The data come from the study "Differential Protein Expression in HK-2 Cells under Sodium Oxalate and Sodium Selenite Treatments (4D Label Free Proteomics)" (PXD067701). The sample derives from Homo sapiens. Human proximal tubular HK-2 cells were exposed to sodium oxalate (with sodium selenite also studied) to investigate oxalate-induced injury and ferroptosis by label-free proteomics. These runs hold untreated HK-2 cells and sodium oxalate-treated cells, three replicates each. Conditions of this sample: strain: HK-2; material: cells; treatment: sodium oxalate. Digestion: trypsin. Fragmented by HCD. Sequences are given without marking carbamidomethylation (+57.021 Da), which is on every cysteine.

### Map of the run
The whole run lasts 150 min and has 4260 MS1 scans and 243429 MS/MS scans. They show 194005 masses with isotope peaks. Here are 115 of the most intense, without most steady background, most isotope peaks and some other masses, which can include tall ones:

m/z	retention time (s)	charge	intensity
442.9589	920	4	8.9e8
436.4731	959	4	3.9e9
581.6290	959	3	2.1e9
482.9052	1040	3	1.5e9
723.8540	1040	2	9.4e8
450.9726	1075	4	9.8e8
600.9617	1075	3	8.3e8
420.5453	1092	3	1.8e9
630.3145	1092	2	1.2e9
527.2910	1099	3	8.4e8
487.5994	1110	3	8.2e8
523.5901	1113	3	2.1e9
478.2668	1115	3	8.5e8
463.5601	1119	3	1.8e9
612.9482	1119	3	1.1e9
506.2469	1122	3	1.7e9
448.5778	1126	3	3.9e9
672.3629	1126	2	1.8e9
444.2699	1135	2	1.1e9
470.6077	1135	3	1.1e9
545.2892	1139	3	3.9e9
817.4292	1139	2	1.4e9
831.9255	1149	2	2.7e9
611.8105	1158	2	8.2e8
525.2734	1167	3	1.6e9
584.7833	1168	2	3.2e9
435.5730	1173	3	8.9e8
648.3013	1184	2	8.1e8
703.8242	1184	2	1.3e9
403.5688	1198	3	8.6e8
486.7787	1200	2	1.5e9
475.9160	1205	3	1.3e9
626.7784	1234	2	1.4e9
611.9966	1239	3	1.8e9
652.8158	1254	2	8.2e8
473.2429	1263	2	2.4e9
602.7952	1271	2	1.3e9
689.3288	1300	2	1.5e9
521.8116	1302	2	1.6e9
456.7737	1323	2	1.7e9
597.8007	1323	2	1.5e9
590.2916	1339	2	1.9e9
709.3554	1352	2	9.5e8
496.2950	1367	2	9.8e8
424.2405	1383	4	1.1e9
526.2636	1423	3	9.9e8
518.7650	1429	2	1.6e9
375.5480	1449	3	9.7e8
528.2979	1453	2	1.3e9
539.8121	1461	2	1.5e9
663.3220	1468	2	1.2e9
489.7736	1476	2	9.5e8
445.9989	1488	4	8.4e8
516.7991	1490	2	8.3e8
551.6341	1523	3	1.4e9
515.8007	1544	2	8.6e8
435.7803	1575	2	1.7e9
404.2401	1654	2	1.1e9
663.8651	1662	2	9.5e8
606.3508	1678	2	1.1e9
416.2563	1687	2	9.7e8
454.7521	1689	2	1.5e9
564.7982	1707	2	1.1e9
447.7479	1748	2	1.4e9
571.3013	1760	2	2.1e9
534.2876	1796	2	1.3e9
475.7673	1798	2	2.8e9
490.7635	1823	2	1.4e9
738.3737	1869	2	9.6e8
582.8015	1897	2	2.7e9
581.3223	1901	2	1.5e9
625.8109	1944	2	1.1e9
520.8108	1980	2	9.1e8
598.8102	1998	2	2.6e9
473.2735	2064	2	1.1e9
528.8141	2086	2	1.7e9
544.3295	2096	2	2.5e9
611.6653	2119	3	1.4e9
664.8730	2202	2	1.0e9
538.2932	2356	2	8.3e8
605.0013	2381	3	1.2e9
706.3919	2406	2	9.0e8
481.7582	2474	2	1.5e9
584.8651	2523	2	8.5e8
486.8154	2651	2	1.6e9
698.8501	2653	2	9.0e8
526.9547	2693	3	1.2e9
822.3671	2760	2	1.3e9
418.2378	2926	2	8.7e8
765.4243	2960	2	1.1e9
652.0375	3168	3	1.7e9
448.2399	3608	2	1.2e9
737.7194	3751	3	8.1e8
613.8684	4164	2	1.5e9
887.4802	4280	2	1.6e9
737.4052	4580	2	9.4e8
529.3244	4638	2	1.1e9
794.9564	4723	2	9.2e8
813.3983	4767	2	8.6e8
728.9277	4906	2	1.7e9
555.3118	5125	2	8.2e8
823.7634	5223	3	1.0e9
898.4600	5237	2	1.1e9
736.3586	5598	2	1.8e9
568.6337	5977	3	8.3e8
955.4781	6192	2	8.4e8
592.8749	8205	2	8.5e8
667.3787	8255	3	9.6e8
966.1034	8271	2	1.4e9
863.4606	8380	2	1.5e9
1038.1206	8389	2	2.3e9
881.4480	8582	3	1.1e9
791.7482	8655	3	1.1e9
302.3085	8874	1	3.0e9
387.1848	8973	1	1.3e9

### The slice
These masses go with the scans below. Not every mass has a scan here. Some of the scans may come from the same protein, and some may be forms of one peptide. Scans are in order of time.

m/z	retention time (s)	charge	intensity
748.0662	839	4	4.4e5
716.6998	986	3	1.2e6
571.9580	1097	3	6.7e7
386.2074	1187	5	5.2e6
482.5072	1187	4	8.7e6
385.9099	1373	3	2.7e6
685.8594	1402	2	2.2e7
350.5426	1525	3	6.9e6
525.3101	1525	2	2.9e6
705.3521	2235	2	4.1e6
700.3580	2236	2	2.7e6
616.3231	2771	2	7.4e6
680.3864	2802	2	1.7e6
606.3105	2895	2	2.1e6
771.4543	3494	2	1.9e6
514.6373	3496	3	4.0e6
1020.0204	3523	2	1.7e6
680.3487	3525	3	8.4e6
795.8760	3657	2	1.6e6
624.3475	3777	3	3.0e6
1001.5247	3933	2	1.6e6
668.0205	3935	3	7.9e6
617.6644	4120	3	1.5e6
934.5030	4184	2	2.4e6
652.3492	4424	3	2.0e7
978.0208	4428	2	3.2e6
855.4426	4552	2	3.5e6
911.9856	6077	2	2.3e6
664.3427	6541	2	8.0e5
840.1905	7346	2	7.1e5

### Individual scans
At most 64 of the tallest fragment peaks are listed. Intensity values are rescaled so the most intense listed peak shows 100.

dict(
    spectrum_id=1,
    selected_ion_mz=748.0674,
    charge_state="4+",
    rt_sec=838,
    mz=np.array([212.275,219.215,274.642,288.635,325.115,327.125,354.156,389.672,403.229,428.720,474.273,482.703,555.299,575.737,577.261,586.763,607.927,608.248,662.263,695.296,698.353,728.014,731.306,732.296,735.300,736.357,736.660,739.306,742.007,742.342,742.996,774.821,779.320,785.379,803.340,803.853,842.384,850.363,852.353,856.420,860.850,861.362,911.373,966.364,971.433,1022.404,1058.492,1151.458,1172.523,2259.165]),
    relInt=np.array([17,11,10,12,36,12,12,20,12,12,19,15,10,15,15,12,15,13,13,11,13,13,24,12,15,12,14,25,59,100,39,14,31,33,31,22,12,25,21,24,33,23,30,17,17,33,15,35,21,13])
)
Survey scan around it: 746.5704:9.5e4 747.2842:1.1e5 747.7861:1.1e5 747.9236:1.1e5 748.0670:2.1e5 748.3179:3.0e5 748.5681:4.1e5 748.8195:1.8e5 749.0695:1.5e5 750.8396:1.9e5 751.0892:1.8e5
Candidates: {"QAGEAHMAADGETN(deam)GSCENSDASSHANAAK": 0.90}
Protein: Histone-lysine N-methyltransferase EHMT1 (EHMT1, Q9H9B1)
Fragment ions: 403.23 y4, 474.27 y5, 698.35 y7, 785.38 y8, 856.42 y9, 428.72 y9^2, 1058.49 y11, 1172.52 y12, 586.76 y12^2, 731.31 y14^2, 774.82 y15^2, 803.34 y16^2, 860.85 y17^2, 911.37 y18^2, 607.93 y18^3, 966.36 b19^2, 288.64 b6-18^2, 354.16 b7-18^2, 779.32 b8-17, 389.67 b8-18^2, 850.36 b9-17, 482.70 b10-18^2, 1022.40 b11-17, 1151.46 b12-17, 575.74 b12-18^2

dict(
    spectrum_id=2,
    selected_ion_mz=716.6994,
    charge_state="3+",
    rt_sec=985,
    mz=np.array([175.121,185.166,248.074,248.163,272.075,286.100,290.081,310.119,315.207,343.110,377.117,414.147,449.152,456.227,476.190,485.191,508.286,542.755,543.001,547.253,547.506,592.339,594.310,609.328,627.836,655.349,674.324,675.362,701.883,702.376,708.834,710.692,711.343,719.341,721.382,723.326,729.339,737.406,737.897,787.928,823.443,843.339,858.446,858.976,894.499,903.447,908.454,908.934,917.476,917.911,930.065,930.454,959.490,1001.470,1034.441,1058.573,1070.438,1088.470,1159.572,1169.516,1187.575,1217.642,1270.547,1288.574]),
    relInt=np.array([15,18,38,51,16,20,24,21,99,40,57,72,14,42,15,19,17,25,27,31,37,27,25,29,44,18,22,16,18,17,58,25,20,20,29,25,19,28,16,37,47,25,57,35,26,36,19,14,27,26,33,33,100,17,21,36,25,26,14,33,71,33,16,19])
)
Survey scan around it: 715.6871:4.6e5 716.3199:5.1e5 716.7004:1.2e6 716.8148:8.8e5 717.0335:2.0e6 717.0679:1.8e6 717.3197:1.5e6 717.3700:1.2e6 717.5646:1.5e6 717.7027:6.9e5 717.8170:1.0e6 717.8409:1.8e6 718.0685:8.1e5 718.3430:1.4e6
Candidates: {"ECAAAATAGKPPRPDGPADPAK": 0.90}
Protein: Retinoic acid-induced protein 1 (RAI1, Q7Z5J4)
Fragment ions: 315.21 y3, 655.35 y7, 1217.64 y12, 609.33 y12^2, 701.88 y14^2, 737.41 y15^2, 787.93 y16^2, 823.44 y17^2, 858.98 y18^2, 894.50 y19^2, 290.08 b2, 1001.47 b21^2, 272.08 b2-18, 343.11 b3-18, 414.15 b4-18, 485.19 b5-18, 908.93 b19-17^2, 710.69 p-18^3

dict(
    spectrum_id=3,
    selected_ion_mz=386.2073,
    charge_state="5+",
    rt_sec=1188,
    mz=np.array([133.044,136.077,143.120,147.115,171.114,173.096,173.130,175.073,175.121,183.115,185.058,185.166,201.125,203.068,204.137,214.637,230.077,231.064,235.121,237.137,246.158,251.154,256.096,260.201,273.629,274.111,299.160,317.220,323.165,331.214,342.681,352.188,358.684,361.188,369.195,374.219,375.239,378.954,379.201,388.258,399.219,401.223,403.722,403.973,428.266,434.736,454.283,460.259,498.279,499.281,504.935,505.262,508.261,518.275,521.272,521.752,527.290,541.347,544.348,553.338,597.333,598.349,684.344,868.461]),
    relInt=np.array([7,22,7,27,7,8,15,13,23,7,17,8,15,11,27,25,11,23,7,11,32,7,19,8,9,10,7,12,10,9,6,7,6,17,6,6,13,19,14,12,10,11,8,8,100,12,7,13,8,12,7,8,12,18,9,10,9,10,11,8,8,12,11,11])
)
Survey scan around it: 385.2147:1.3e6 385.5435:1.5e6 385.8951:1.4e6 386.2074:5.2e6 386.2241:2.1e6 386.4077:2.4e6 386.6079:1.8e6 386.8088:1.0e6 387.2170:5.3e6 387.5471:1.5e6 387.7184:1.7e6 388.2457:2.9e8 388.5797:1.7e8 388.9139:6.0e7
Candidates: {"DSLVHSSPHVALSHVDAR": 0.99}
Protein: Prostaglandin F2 receptor negative regulator (PTGFRN, Q9P2B2)
Fragment ions: 175.12 y1, 246.16 y2, 361.19 y3, 460.26 y4, 299.16 y5^2, 684.34 y6, 342.68 y6^2, 399.22 y7^2, 868.46 y8, 434.74 y8^2, 401.22 y11^3, 504.94 y14^3, 203.07 b2, 185.06 b2-18, 521.27 b10-18^2, 175.07 a2

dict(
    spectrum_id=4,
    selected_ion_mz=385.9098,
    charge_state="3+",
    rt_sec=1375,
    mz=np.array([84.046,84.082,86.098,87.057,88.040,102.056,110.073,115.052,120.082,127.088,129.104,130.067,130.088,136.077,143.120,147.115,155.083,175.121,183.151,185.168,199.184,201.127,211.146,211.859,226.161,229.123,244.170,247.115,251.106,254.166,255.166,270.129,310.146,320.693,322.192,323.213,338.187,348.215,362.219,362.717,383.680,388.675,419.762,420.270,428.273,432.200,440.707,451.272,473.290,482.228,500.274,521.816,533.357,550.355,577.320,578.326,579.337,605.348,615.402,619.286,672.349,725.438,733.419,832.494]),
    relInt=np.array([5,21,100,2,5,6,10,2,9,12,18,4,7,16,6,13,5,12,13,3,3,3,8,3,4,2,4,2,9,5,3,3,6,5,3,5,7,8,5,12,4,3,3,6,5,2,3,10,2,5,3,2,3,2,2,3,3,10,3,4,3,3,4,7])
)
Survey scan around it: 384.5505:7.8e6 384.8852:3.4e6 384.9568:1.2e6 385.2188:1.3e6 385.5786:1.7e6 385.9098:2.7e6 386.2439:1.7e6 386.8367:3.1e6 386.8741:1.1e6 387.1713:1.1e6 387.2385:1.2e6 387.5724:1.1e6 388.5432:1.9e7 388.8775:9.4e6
Candidates: {"IPIVESEIKK": 0.80, "anything else": 0.20}
Protein: Coatomer subunit beta (COPB1, P53618), if the peptide is right
Fragment ions: 147.12 y1, 733.42 y6, 832.49 y7, 473.29 y8^2, 521.82 y9^2, 348.22 y9^3, 211.15 b2, 129.10 y1-18, 130.09 y1-17, 183.15 a2, 84.05 imm. E-18, 84.08 imm. K-17, 86.10 imm. L/I, 102.06 imm. E

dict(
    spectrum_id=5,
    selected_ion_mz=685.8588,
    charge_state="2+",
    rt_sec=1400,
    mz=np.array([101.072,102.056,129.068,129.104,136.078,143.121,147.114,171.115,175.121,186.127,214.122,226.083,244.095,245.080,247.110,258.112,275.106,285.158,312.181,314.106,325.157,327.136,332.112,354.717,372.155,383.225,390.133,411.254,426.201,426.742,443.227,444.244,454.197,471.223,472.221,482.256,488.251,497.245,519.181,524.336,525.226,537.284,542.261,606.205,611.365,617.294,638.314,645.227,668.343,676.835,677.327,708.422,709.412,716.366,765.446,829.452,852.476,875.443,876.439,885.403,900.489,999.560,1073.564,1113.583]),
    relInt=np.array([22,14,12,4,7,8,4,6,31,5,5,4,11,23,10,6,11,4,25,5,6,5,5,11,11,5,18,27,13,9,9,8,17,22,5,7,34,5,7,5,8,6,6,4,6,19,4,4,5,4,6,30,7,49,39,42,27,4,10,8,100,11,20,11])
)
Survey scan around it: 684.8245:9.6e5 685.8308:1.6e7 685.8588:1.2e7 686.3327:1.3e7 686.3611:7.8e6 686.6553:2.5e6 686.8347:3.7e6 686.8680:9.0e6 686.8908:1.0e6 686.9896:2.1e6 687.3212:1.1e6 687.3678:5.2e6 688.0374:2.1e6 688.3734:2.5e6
Candidates: {"GAENVAIVEPSER": 0.99}
Protein: Sulfide:quinone oxidoreductase, mitochondrial (SQOR, Q9Y6N5)
Fragment ions: 175.12 y1, 488.25 y4, 617.29 y5, 716.37 y6, 829.45 y7, 900.49 y8, 999.56 y9, 129.07 b2, 258.11 b3, 372.16 b4, 471.22 b5, 542.26 b6, 454.20 b5-17, 638.31 b7-17, 101.07 a2, 443.23 a5, 143.12 internal VA-28, 171.12 internal VA, 186.13 internal NV-28, 214.12 internal NV, 226.08 internal EN-18, 244.10 internal EN, 285.16 internal NVA, 102.06 imm. E

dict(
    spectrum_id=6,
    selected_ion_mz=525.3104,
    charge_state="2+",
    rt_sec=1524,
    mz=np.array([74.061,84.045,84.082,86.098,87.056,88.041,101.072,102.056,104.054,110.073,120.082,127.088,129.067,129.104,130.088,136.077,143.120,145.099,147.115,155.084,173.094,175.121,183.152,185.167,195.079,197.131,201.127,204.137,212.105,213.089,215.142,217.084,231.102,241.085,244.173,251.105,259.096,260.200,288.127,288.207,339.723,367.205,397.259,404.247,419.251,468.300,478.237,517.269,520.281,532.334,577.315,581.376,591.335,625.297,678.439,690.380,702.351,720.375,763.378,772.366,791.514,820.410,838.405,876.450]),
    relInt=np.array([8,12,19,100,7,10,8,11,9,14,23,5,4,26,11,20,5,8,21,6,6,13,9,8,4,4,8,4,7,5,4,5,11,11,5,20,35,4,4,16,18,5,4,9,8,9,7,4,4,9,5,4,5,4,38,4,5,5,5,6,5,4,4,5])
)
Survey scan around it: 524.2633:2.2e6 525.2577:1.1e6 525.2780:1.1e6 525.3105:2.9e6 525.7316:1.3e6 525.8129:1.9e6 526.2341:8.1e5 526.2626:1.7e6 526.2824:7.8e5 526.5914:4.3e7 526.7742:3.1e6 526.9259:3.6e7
Candidates: {"EEIPIAHIK": 0.99}
Protein: Small ribosomal subunit protein uS11m (MRPS11, P82912)
Fragment ions: 147.12 y1, 260.20 y2, 397.26 y3, 468.30 y4, 581.38 y5, 678.44 y6, 339.72 y6^2, 791.51 y7, 259.10 b2, 129.10 y1-18, 130.09 y1-17, 241.09 b2-18, 102.06 a1, 231.10 a2, 532.33 internal PIAHI, 84.05 imm. E-18, 84.08 imm. K-17, 86.10 imm. L/I, 110.07 imm. H

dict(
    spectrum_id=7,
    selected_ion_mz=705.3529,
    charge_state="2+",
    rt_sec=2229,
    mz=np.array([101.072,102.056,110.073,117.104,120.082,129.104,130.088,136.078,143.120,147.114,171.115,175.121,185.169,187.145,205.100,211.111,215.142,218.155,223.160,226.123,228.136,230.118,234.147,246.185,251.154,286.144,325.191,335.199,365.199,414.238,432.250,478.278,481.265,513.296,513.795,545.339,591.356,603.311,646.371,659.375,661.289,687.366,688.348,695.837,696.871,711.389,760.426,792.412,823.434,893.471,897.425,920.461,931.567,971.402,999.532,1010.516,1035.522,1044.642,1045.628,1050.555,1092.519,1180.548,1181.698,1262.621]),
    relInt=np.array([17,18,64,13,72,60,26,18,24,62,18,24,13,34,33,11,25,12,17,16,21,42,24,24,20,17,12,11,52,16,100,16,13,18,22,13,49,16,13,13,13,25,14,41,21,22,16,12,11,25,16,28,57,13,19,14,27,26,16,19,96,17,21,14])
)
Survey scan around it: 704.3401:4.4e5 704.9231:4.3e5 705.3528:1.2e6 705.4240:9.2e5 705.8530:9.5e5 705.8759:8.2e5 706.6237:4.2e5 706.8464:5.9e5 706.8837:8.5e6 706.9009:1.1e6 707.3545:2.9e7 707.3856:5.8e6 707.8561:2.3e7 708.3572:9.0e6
Candidates: {"FGIGDCTNLPTSK": 0.99}
Protein: Sulfide:quinone oxidoreductase, mitochondrial (SQOR, Q9Y6N5)
Fragment ions: 147.11 y1, 234.15 y2, 335.20 y3, 432.25 y4, 545.34 y5, 659.38 y6, 760.43 y7, 920.46 y8, 1092.52 y10, 603.31 y11^2, 1262.62 y12, 205.10 b2, 129.10 y1-18, 130.09 y1-17, 414.24 y4-18, 228.14 internal GIG, 286.14 internal IGD, 325.19 internal NLP, 120.08 imm. F

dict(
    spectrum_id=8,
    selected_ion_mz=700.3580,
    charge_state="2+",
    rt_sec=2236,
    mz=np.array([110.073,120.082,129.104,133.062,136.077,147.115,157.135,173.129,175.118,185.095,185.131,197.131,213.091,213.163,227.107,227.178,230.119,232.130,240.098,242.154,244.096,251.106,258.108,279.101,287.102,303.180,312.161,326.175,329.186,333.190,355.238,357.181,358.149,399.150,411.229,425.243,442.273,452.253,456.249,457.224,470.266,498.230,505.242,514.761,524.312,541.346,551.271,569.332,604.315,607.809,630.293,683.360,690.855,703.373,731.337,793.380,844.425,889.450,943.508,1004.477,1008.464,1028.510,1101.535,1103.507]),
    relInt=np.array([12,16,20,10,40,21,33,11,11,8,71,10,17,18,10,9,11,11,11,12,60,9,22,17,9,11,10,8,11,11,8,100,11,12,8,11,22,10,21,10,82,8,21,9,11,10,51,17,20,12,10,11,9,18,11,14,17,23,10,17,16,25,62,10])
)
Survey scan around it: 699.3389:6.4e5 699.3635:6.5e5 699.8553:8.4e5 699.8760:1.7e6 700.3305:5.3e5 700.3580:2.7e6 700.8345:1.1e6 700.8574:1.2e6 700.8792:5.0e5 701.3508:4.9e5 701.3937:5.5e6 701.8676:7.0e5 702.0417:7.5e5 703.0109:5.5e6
Candidates: {"VPEMVLTPDDQR": 0.85, "anything else": 0.15}
Protein: Methionine--tRNA ligase, cytoplasmic (MARS1, P56192)
Fragment ions: 175.12 y1, 303.18 y2, 630.29 y5, 731.34 y6, 844.43 y7, 943.51 y8, 197.13 b2, 326.18 b3, 457.22 b4

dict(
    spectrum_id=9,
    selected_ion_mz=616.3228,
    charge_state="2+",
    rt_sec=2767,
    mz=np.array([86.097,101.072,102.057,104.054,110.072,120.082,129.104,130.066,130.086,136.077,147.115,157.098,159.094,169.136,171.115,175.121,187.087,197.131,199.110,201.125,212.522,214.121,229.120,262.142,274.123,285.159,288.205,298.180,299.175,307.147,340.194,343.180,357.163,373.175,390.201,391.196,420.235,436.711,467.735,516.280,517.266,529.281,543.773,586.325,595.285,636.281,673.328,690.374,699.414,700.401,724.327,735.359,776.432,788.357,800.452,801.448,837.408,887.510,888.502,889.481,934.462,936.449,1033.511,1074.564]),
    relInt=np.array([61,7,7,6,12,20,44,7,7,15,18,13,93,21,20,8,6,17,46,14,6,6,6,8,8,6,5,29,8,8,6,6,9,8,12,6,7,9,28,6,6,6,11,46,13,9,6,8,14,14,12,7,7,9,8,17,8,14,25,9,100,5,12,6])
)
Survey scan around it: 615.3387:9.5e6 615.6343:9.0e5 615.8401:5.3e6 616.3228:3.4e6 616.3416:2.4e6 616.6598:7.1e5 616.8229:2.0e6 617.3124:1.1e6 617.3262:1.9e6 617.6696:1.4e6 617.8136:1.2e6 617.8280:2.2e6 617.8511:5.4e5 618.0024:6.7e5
Candidates: {"TPVPLEGFEDK": 0.99}
Protein: Methionine--tRNA ligase, cytoplasmic (MARS1, P56192)
Fragment ions: 147.12 y1, 262.14 y2, 595.29 y5, 724.33 y6, 837.41 y7, 934.46 y8, 467.74 y8^2, 517.27 y9^2, 199.11 b2, 298.18 b3, 129.10 y1-18, 130.09 y1-17, 373.18 y3-18, 171.12 a2, 673.33 internal PLEGFE, 86.10 imm. L/I, 102.06 imm. E, 120.08 imm. F

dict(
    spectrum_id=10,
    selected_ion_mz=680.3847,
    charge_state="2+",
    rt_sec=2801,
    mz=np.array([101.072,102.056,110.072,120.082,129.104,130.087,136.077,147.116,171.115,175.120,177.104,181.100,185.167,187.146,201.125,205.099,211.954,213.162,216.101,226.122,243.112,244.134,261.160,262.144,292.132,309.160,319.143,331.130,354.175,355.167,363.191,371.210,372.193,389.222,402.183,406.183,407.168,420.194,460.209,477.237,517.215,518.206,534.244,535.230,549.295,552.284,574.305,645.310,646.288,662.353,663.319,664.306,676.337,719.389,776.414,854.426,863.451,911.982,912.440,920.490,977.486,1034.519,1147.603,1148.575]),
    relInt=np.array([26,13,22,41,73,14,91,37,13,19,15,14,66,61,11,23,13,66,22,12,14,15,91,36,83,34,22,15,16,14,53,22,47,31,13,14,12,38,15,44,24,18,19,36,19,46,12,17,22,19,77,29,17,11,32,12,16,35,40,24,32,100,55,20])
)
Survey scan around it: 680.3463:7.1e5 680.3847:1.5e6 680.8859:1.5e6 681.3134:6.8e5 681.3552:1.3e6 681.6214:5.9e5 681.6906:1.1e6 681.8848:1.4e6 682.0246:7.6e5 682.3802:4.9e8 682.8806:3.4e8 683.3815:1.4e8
Candidates: {"LVLGGGSGGITMAAR": 0.99}
Protein: Sulfide:quinone oxidoreductase, mitochondrial (SQOR, Q9Y6N5)
Fragment ions: 175.12 y1, 549.30 y5, 719.39 y7, 776.41 y8, 863.45 y9, 977.49 y11, 1034.52 y12, 1147.60 y13, 574.31 y13^2, 213.16 b2, 185.17 a2

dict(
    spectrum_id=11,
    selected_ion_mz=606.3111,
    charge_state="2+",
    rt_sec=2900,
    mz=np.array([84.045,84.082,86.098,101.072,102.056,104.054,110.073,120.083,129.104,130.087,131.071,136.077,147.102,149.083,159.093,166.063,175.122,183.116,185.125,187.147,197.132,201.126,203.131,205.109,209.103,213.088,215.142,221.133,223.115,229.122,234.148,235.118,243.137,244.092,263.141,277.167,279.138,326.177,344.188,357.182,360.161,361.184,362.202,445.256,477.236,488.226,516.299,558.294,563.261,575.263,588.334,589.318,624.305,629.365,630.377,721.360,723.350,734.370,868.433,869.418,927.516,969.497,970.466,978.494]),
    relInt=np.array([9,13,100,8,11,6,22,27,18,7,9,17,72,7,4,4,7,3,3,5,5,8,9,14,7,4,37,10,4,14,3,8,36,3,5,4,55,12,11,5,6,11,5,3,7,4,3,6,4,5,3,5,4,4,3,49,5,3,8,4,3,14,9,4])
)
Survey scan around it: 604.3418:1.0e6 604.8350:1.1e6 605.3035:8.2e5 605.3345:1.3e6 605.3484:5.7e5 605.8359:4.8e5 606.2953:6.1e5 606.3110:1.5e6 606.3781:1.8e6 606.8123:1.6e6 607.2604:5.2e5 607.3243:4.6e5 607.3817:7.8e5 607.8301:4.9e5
Candidates: {"LETFPFDQSK": 0.99}
Protein: Sulfide:quinone oxidoreductase, mitochondrial (SQOR, Q9Y6N5)
Fragment ions: 234.15 y2, 477.24 y4, 624.31 y5, 721.36 y6, 361.18 y6^2, 868.43 y7, 243.14 b2, 344.19 b3, 129.10 y1-18, 130.09 y1-17, 326.18 b3-18, 215.14 a2, 360.16 internal PFD, 84.05 imm. E-18, 84.08 imm. K-17, 86.10 imm. L/I, 101.07 imm. Q, 102.06 imm. E, 120.08 imm. F

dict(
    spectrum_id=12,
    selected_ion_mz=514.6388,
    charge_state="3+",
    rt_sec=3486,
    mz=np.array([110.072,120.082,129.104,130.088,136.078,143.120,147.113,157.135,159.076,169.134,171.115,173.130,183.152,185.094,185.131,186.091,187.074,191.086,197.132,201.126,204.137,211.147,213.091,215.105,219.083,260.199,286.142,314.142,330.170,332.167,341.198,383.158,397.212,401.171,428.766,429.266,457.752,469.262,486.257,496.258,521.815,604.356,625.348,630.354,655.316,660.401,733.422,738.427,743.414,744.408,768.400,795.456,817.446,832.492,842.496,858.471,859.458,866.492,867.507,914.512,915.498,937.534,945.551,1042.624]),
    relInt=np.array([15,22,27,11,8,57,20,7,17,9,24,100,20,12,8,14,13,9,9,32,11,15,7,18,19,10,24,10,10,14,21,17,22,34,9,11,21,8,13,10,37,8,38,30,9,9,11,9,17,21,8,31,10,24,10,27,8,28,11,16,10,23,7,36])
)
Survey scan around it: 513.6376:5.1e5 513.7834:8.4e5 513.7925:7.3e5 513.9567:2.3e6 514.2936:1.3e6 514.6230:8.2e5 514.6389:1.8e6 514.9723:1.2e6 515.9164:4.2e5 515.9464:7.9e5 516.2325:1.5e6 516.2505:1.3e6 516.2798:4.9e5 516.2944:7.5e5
Candidates: {"SLGEIPIVESEIKK": 0.98}
Protein: Coatomer subunit beta (COPB1, P53618)
Fragment ions: 147.11 y1, 604.36 y5, 733.42 y6, 832.49 y7, 945.55 y8, 1042.62 y9, 521.82 y9^2, 201.13 b2, 129.10 y1-18, 130.09 y1-17, 173.13 a2, 330.17 internal SEI, 397.21 internal GEIP

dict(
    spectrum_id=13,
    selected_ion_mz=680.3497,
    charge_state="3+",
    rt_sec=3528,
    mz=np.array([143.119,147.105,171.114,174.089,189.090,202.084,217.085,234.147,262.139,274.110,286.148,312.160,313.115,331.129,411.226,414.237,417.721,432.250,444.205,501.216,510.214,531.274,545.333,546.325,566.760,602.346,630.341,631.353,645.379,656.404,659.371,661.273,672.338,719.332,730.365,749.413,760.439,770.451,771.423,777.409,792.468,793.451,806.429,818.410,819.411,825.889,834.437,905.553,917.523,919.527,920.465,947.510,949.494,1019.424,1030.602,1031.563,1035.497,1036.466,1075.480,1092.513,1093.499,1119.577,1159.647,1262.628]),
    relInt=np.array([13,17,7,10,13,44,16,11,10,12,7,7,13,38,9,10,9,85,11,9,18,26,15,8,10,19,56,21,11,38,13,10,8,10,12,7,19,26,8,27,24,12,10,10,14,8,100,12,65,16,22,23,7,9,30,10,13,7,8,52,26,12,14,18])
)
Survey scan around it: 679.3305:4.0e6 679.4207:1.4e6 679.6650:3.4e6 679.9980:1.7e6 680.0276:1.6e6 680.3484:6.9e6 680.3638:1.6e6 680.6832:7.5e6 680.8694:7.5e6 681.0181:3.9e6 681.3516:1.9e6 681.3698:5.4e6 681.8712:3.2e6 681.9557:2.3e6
Compared with scan 7, the neutral mass is about 629.34 Da heavier. Recurring here: that scan's y2, y4, y5, y6, y7, y8, y10 and y12. Shifted by that mass: scan 7's b2 to 834.44 (b7 here).
Candidates: {"RYPNVFGIGDCTNLPTSK": 0.99}
Protein: Sulfide:quinone oxidoreductase, mitochondrial (SQOR, Q9Y6N5)
Fragment ions: 234.15 y2, 432.25 y4, 545.33 y5, 659.37 y6, 760.44 y7, 920.47 y8, 1035.50 y9, 1092.51 y10, 1262.63 y12, 531.27 b4, 630.34 b5, 777.41 b6, 834.44 b7, 417.72 b7^2, 947.51 b8, 1119.58 b10, 414.24 y4-18, 1075.48 y10-17, 602.35 a5, 749.41 a6, 919.53 a8, 143.12 internal GI-28, 171.11 internal GI, 189.09 internal TS

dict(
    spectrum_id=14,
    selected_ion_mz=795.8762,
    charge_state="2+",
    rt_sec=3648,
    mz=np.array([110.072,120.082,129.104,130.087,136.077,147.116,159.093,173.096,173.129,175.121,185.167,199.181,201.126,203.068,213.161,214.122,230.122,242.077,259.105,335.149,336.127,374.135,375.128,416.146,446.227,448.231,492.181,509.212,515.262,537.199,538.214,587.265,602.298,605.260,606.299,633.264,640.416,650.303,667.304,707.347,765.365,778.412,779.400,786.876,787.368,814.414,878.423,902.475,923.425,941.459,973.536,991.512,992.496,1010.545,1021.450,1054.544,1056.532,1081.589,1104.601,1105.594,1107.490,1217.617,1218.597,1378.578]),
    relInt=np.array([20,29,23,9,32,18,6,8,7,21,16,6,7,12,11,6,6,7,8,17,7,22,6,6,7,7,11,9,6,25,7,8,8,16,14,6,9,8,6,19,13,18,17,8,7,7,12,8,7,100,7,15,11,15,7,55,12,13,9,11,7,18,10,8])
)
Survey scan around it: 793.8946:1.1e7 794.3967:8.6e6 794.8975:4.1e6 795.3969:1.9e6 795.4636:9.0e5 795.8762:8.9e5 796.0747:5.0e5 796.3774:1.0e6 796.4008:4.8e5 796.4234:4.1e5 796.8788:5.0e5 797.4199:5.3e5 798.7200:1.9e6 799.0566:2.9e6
Candidates: {"DSGNYLFSTSAICR": 0.99}
Protein: Methionine--tRNA ligase, cytoplasmic (MARS1, P56192)
Fragment ions: 175.12 y1, 335.15 y2, 448.23 y3, 606.30 y5, 707.35 y6, 941.46 y8, 1054.54 y9, 1217.62 y10, 203.07 b2, 374.14 b4, 537.20 b5, 923.43 y8-18, 242.08 b3-18, 633.26 b6-17, 786.88 p-18^2, 787.37 p-17^2, 259.11 internal SGN, 120.08 imm. F, 136.08 imm. Y

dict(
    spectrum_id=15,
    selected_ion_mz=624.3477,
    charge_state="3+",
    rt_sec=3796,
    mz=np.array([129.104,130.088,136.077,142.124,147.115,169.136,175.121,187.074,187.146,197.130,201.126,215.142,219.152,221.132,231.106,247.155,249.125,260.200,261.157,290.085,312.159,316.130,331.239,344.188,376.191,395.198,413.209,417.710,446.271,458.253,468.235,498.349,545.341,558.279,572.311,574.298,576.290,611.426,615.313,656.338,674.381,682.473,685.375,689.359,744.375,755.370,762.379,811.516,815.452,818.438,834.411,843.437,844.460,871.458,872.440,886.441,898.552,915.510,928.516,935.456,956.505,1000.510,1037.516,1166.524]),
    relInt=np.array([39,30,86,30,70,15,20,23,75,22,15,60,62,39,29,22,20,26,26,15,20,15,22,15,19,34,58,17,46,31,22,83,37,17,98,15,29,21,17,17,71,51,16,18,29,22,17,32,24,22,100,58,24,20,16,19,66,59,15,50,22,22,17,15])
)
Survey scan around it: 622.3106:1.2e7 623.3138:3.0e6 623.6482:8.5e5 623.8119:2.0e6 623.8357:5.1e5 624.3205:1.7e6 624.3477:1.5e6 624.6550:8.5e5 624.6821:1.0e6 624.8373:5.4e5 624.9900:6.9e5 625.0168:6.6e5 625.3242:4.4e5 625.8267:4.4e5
Candidates: {"SSGRPTASVIPSGVEWIK": 0.90}
Protein: Sulfide:quinone oxidoreductase, mitochondrial (SQOR, Q9Y6N5)
Fragment ions: 147.12 y1, 260.20 y2, 446.27 y3, 674.38 y5, 818.44 y7, 915.51 y8, 458.25 y8^2, 744.38 b8, 843.44 b9, 956.51 b10, 129.10 y1-18, 130.09 y1-17, 685.38 y13-17^2, 413.21 b9-18^2

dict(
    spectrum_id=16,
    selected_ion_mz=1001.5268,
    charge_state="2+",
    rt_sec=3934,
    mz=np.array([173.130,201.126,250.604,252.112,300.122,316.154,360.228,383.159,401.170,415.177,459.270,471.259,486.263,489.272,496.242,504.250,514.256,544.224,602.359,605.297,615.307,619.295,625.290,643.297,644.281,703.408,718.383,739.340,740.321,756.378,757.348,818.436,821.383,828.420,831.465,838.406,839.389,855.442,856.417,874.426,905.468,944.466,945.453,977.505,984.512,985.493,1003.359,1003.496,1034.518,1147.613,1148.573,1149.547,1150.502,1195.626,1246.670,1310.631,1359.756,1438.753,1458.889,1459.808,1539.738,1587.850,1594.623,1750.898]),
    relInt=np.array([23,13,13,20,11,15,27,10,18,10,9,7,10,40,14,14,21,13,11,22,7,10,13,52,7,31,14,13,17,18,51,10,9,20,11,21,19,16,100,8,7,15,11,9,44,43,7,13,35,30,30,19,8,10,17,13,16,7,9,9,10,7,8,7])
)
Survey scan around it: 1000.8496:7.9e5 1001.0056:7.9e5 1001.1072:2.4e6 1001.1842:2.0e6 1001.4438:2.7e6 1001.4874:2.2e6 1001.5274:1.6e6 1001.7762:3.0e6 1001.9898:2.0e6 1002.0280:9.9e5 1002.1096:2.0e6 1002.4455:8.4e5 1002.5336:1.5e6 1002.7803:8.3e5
Compared with scan 10, this peptide measures about 642.28 Da heavier. Recurring here: that scan's y11, y12 and y13. Shifted by that mass: scan 10's b2 to 855.44 (b7 here).
Candidates: {"NHYEVLVLGGGSGGITMAAR": 0.90}
Protein: Sulfide:quinone oxidoreductase, mitochondrial (SQOR, Q9Y6N5)
Fragment ions: 977.51 y11, 1034.52 y12, 1147.61 y13, 1246.67 y14, 1359.76 y15, 1587.85 y17, 252.11 b2, 415.18 b3, 544.22 b4, 643.30 b5, 756.38 b6, 855.44 b7, 739.34 b6-17, 605.30 b12-17^2, 718.38 b15-18^2, 905.47 b19-18^2
Likely also present: TVDFTQDSNYLLTGGQDK (2+), giving 201.13 b2, 316.15 b3, 504.25 y5, 831.47 y8, 1310.63 y12, 1539.74 y14

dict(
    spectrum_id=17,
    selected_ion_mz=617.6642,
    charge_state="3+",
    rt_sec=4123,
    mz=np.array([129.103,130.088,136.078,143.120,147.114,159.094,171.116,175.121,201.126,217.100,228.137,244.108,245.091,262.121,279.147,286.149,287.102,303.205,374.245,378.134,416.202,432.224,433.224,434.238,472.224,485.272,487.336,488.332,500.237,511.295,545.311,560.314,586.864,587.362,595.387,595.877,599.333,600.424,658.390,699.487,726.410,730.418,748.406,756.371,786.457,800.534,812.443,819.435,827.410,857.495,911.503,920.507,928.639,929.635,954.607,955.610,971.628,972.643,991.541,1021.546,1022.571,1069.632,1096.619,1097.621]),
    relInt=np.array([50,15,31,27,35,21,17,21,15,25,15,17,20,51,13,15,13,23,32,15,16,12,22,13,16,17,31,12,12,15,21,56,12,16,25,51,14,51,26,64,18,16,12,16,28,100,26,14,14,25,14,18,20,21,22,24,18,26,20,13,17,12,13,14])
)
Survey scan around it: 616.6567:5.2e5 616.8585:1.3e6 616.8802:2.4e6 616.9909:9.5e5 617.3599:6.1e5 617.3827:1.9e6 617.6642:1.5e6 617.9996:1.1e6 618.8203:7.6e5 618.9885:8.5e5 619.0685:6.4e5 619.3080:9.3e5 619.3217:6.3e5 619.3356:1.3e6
Candidates: {"DGNIAVWDLHNQTLVR": 0.45, "anything else": 0.55}
Protein: Transducin-like enhancer protein 1 (TLE1, Q04724) (or a close relative), if the peptide is right
Fragment ions: 175.12 y1, 730.42 y6, 434.24 y7^2, 287.10 b3, 756.37 b7, 159.09 imm. W

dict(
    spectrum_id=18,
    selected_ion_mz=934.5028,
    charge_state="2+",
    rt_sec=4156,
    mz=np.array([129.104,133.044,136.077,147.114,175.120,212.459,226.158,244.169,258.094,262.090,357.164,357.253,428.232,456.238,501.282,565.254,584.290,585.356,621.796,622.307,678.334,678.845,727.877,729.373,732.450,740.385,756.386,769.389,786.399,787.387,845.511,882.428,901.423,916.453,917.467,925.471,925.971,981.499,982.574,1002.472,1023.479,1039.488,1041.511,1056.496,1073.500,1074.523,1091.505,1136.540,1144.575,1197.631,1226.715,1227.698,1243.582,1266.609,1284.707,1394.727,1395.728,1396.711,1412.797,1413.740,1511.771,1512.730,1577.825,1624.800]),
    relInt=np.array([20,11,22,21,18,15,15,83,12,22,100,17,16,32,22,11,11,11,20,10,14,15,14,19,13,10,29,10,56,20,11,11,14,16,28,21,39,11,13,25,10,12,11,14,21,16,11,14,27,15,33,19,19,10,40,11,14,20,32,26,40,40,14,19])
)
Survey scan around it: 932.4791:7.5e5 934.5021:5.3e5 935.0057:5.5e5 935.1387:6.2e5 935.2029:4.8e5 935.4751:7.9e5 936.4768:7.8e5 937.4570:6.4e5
Candidates: {"CPVVQSSQHLFLDLPK": 0.99}
Protein: Methionine--tRNA ligase, cytoplasmic (MARS1, P56192)
Fragment ions: 147.11 y1, 244.17 y2, 357.25 y3, 585.36 y5, 845.51 y7, 982.57 y8, 1284.71 y11, 258.09 b2, 357.16 b3, 456.24 b4, 584.29 b5, 1023.48 b9, 1136.54 b10, 1396.71 b12, 1511.77 b13, 756.39 b13^2, 1624.80 b14, 129.10 y1-18, 226.16 y2-18, 1394.73 y12-18, 1395.73 y12-17, 1266.61 b11-17, 133.04 a1, 925.47 p-18^2, 925.97 p-17^2

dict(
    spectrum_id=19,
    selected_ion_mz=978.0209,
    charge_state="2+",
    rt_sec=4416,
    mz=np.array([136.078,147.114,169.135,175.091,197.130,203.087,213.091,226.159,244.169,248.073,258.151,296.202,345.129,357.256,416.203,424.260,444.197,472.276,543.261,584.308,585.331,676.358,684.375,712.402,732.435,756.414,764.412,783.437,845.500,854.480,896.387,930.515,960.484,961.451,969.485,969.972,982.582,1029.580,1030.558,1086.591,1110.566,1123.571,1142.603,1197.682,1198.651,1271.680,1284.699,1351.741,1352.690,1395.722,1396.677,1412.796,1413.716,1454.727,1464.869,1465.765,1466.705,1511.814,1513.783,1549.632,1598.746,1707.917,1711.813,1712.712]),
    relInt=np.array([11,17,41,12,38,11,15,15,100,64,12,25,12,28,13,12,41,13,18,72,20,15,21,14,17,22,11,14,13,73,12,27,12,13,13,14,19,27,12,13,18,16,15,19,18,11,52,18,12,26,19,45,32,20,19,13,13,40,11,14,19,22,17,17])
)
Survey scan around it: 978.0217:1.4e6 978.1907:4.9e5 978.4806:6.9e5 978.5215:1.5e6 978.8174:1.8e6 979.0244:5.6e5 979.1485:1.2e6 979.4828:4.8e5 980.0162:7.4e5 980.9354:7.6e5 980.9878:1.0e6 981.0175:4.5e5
Against scan 18, the neutral mass is about 87.04 Da heavier. The peaks in common include scan 18's y1, y2, y3, y7, y8 and y11. Shifted by that mass: scan 18's b2 to 345.13 (b3 here), b3 to 444.20 (b4 here), b4 to 543.26 (b5 here), b14 to 1711.81 (b15 here).
Candidates: {"SCPVVQSSQHLFLDLPK": 0.99}
Protein: Methionine--tRNA ligase, cytoplasmic (MARS1, P56192)
Fragment ions: 147.11 y1, 244.17 y2, 357.26 y3, 472.28 y4, 732.44 y6, 845.50 y7, 982.58 y8, 1197.68 y10, 1284.70 y11, 1511.81 y13, 756.41 y13^2, 1707.92 y15, 854.48 y15^2, 248.07 b2, 345.13 b3, 444.20 b4, 543.26 b5, 1598.75 b14, 1711.81 b15, 226.16 y2-18, 1395.72 y12-17, 1466.71 b13-17, 969.49 p-17^2, 169.14 internal PV-28, 197.13 internal PV, 424.26 internal PVVQ

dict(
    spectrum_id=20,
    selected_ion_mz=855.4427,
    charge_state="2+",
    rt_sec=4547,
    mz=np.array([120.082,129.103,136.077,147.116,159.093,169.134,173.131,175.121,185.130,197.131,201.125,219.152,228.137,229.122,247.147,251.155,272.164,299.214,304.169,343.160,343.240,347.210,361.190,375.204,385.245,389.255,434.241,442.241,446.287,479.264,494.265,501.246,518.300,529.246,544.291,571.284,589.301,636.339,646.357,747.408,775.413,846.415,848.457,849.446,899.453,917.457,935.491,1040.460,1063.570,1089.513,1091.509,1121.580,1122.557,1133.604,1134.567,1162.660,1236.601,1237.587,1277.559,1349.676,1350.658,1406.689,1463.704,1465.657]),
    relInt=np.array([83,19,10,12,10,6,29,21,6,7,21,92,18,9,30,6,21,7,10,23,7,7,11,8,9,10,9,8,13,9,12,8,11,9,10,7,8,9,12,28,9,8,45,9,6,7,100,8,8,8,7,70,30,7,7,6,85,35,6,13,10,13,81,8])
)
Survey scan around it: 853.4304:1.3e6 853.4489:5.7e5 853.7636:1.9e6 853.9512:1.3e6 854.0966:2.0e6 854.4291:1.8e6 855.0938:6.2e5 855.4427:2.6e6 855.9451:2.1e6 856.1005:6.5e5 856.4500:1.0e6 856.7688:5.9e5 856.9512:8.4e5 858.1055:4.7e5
Candidates: {"FVGGLDWSTTQETLR": 0.99}
Protein: DAZ-associated protein 1 (DAZAP1, Q96EP5)
Fragment ions: 175.12 y1, 389.26 y3, 518.30 y4, 646.36 y5, 747.41 y6, 848.46 y7, 935.49 y8, 1121.58 y9, 1236.60 y10, 1349.68 y11, 247.15 b2, 304.17 b3, 361.19 b4, 589.30 b6, 219.15 a2, 201.13 internal LD-28, 228.14 internal GGL, 229.12 internal LD, 120.08 imm. F, 159.09 imm. W

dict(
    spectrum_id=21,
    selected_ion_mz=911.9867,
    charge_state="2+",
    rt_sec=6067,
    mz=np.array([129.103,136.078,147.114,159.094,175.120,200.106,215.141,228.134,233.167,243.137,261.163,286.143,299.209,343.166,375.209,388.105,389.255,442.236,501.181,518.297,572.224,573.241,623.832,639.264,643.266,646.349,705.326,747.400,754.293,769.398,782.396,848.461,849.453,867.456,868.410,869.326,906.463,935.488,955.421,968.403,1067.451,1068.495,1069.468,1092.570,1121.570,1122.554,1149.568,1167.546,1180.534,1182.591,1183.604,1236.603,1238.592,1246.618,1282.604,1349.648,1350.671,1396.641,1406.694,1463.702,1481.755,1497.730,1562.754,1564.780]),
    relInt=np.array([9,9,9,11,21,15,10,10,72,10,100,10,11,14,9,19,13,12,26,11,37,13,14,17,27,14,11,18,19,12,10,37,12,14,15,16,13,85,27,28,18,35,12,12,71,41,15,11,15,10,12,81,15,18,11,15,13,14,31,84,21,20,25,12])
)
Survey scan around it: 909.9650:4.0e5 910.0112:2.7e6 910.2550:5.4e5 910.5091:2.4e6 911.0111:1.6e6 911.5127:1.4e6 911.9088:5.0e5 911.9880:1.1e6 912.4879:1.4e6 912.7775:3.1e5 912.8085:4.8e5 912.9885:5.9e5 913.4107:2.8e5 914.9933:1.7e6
Relative to scan 20, this peptide measures about 113.09 Da heavier. The peaks in common include that scan's y4, y5, y6, y7, y8, y9, y10 and y11.
Candidates: {"LFVGGLDWSTTQETLR": 0.99}
Protein: DAZ-associated protein 1 (DAZAP1, Q96EP5)
Fragment ions: 175.12 y1, 389.26 y3, 518.30 y4, 646.35 y5, 747.40 y6, 848.46 y7, 935.49 y8, 1121.57 y9, 1236.60 y10, 1349.65 y11, 1406.69 y12, 1463.70 y13, 1562.75 y14, 261.16 b2, 233.17 a2, 215.14 internal TL, 228.13 internal GGL, 286.14 internal GLD, 343.17 internal GGLD, 159.09 imm. W

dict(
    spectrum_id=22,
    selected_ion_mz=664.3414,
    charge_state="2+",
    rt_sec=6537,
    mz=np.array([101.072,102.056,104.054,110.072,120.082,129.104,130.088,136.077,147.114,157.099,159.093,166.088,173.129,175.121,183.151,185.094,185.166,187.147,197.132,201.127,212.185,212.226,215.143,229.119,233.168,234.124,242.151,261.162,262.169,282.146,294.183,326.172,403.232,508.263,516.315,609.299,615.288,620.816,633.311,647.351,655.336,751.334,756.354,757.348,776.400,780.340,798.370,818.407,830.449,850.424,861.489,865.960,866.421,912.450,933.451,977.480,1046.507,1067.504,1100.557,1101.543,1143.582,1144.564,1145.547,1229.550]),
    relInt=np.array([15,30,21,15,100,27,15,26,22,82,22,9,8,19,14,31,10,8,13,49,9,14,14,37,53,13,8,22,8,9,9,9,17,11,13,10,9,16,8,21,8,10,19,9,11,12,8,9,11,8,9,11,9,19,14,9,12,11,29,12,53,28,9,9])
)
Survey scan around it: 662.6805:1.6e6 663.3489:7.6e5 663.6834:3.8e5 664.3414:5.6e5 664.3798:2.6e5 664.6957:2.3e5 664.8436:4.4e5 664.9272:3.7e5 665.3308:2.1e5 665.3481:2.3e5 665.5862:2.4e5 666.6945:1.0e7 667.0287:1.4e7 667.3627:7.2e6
Candidates: {"SPPIDYFDVFK": 0.99}
Protein: Damage-control phosphatase ARMT1 (ARMT1, Q9H993)
Fragment ions: 147.11 y1, 294.18 y2, 655.34 y5, 818.41 y6, 933.45 y7, 1046.51 y8, 1143.58 y9, 620.82 y10^2, 185.09 b2, 282.15 b3, 129.10 y1-18, 130.09 y1-17, 157.10 a2, 326.17 internal PID, 751.33 internal PIDYFD, 120.08 imm. F, 136.08 imm. Y

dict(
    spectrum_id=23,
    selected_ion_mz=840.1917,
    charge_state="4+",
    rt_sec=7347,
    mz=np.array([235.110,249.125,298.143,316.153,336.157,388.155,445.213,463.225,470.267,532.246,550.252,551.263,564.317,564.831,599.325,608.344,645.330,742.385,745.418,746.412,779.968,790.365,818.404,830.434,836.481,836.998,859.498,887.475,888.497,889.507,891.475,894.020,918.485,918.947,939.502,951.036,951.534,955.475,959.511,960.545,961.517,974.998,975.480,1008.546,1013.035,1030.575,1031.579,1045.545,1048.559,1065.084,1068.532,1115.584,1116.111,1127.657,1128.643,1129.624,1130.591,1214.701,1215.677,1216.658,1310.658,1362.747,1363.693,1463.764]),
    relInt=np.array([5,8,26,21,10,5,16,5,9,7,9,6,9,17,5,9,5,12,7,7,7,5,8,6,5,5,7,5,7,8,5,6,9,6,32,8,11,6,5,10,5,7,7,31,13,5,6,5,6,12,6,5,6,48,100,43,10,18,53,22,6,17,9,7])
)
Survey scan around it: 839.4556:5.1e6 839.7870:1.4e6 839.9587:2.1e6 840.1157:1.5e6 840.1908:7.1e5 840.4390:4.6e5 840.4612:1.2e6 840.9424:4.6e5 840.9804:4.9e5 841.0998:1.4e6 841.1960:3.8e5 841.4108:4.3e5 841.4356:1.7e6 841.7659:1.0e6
Candidates: {"LSAMHGLIMGGLEVISITDNTPIPHN(deam)GCRPR": 0.45, "LSAMHGLIMGGLEVISITDN(deam)TPIPHNGCRPR": 0.10, "LSAMHGLIMGGLEVISITDNTPIPHNGCRPR selected as M+1": 0.05, "anything else": 0.40}
Either deamidation, or the instrument picked a heavier isotope.
Protein: Small ribosomal subunit protein uS11m (MRPS11, P82912), if the peptide is right
Fragment ions for the leading candidate: 645.33 y5, 975.00 y17^2, 1068.53 b11, 1310.66 b13

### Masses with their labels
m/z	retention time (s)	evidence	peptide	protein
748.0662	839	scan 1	QAGEAHMAADGETN(deam)GSCENSDASSHANAAK	EHMT1
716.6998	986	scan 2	ECAAAATAGKPPRPDGPADPAK	RAI1
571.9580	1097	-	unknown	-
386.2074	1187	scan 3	DSLVHSSPHVALSHVDAR	PTGFRN
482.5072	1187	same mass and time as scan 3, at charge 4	DSLVHSSPHVALSHVDAR	PTGFRN
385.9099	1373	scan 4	IPIVESEIKK (uncertain)	COPB1, if the peptide is right
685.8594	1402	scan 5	GAENVAIVEPSER	SQOR
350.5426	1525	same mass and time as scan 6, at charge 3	EEIPIAHIK	MRPS11
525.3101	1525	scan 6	EEIPIAHIK	MRPS11
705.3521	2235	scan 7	FGIGDCTNLPTSK	SQOR
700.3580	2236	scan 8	VPEMVLTPDDQR	MARS1
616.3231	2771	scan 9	TPVPLEGFEDK	MARS1
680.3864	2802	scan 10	LVLGGGSGGITMAAR	SQOR
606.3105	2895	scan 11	LETFPFDQSK	SQOR
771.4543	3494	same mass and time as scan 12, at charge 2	SLGEIPIVESEIKK	COPB1
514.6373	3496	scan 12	SLGEIPIVESEIKK	COPB1
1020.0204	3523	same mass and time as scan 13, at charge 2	RYPNVFGIGDCTNLPTSK	SQOR
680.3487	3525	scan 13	RYPNVFGIGDCTNLPTSK	SQOR
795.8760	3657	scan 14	DSGNYLFSTSAICR	MARS1
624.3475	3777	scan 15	SSGRPTASVIPSGVEWIK	SQOR
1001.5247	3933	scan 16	NHYEVLVLGGGSGGITMAAR	SQOR
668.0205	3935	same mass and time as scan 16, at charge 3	NHYEVLVLGGGSGGITMAAR	SQOR
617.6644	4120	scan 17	DGNIAVWDLHNQTLVR (only a guess)	TLE1 (or a close relative), if the peptide is right
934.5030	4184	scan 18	CPVVQSSQHLFLDLPK	MARS1
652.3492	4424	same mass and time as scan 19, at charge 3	SCPVVQSSQHLFLDLPK	MARS1
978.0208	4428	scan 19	SCPVVQSSQHLFLDLPK	MARS1
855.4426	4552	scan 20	FVGGLDWSTTQETLR	DAZAP1
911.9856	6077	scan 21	LFVGGLDWSTTQETLR	DAZAP1
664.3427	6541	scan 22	SPPIDYFDVFK	ARMT1
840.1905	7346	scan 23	LSAMHGLIMGGLEVISITDNTPIPHN(deam)GCRPR (only a guess)	MRPS11, if the peptide is right

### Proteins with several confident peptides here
- Scans 5, 7, 10, 11, 13, 15 and 16: 7 peptides of Sulfide:quinone oxidoreductase, mitochondrial (SQOR, Q9Y6N5). These scans cover residues 42-61, 67-79, 98-115, 327-344 and 400-409 of its 450 residues.
- Scans 8, 9, 14, 18 and 19: 5 peptides of Methionine--tRNA ligase, cytoplasmic (MARS1, P56192). These scans cover residues 54-67, 440-456, 503-513 and 669-680 of its 900 residues.
- Scans 20 and 21: 2 peptides of DAZ-associated protein 1 (DAZAP1, Q96EP5). These scans cover residues 12-27 of its 407 residues.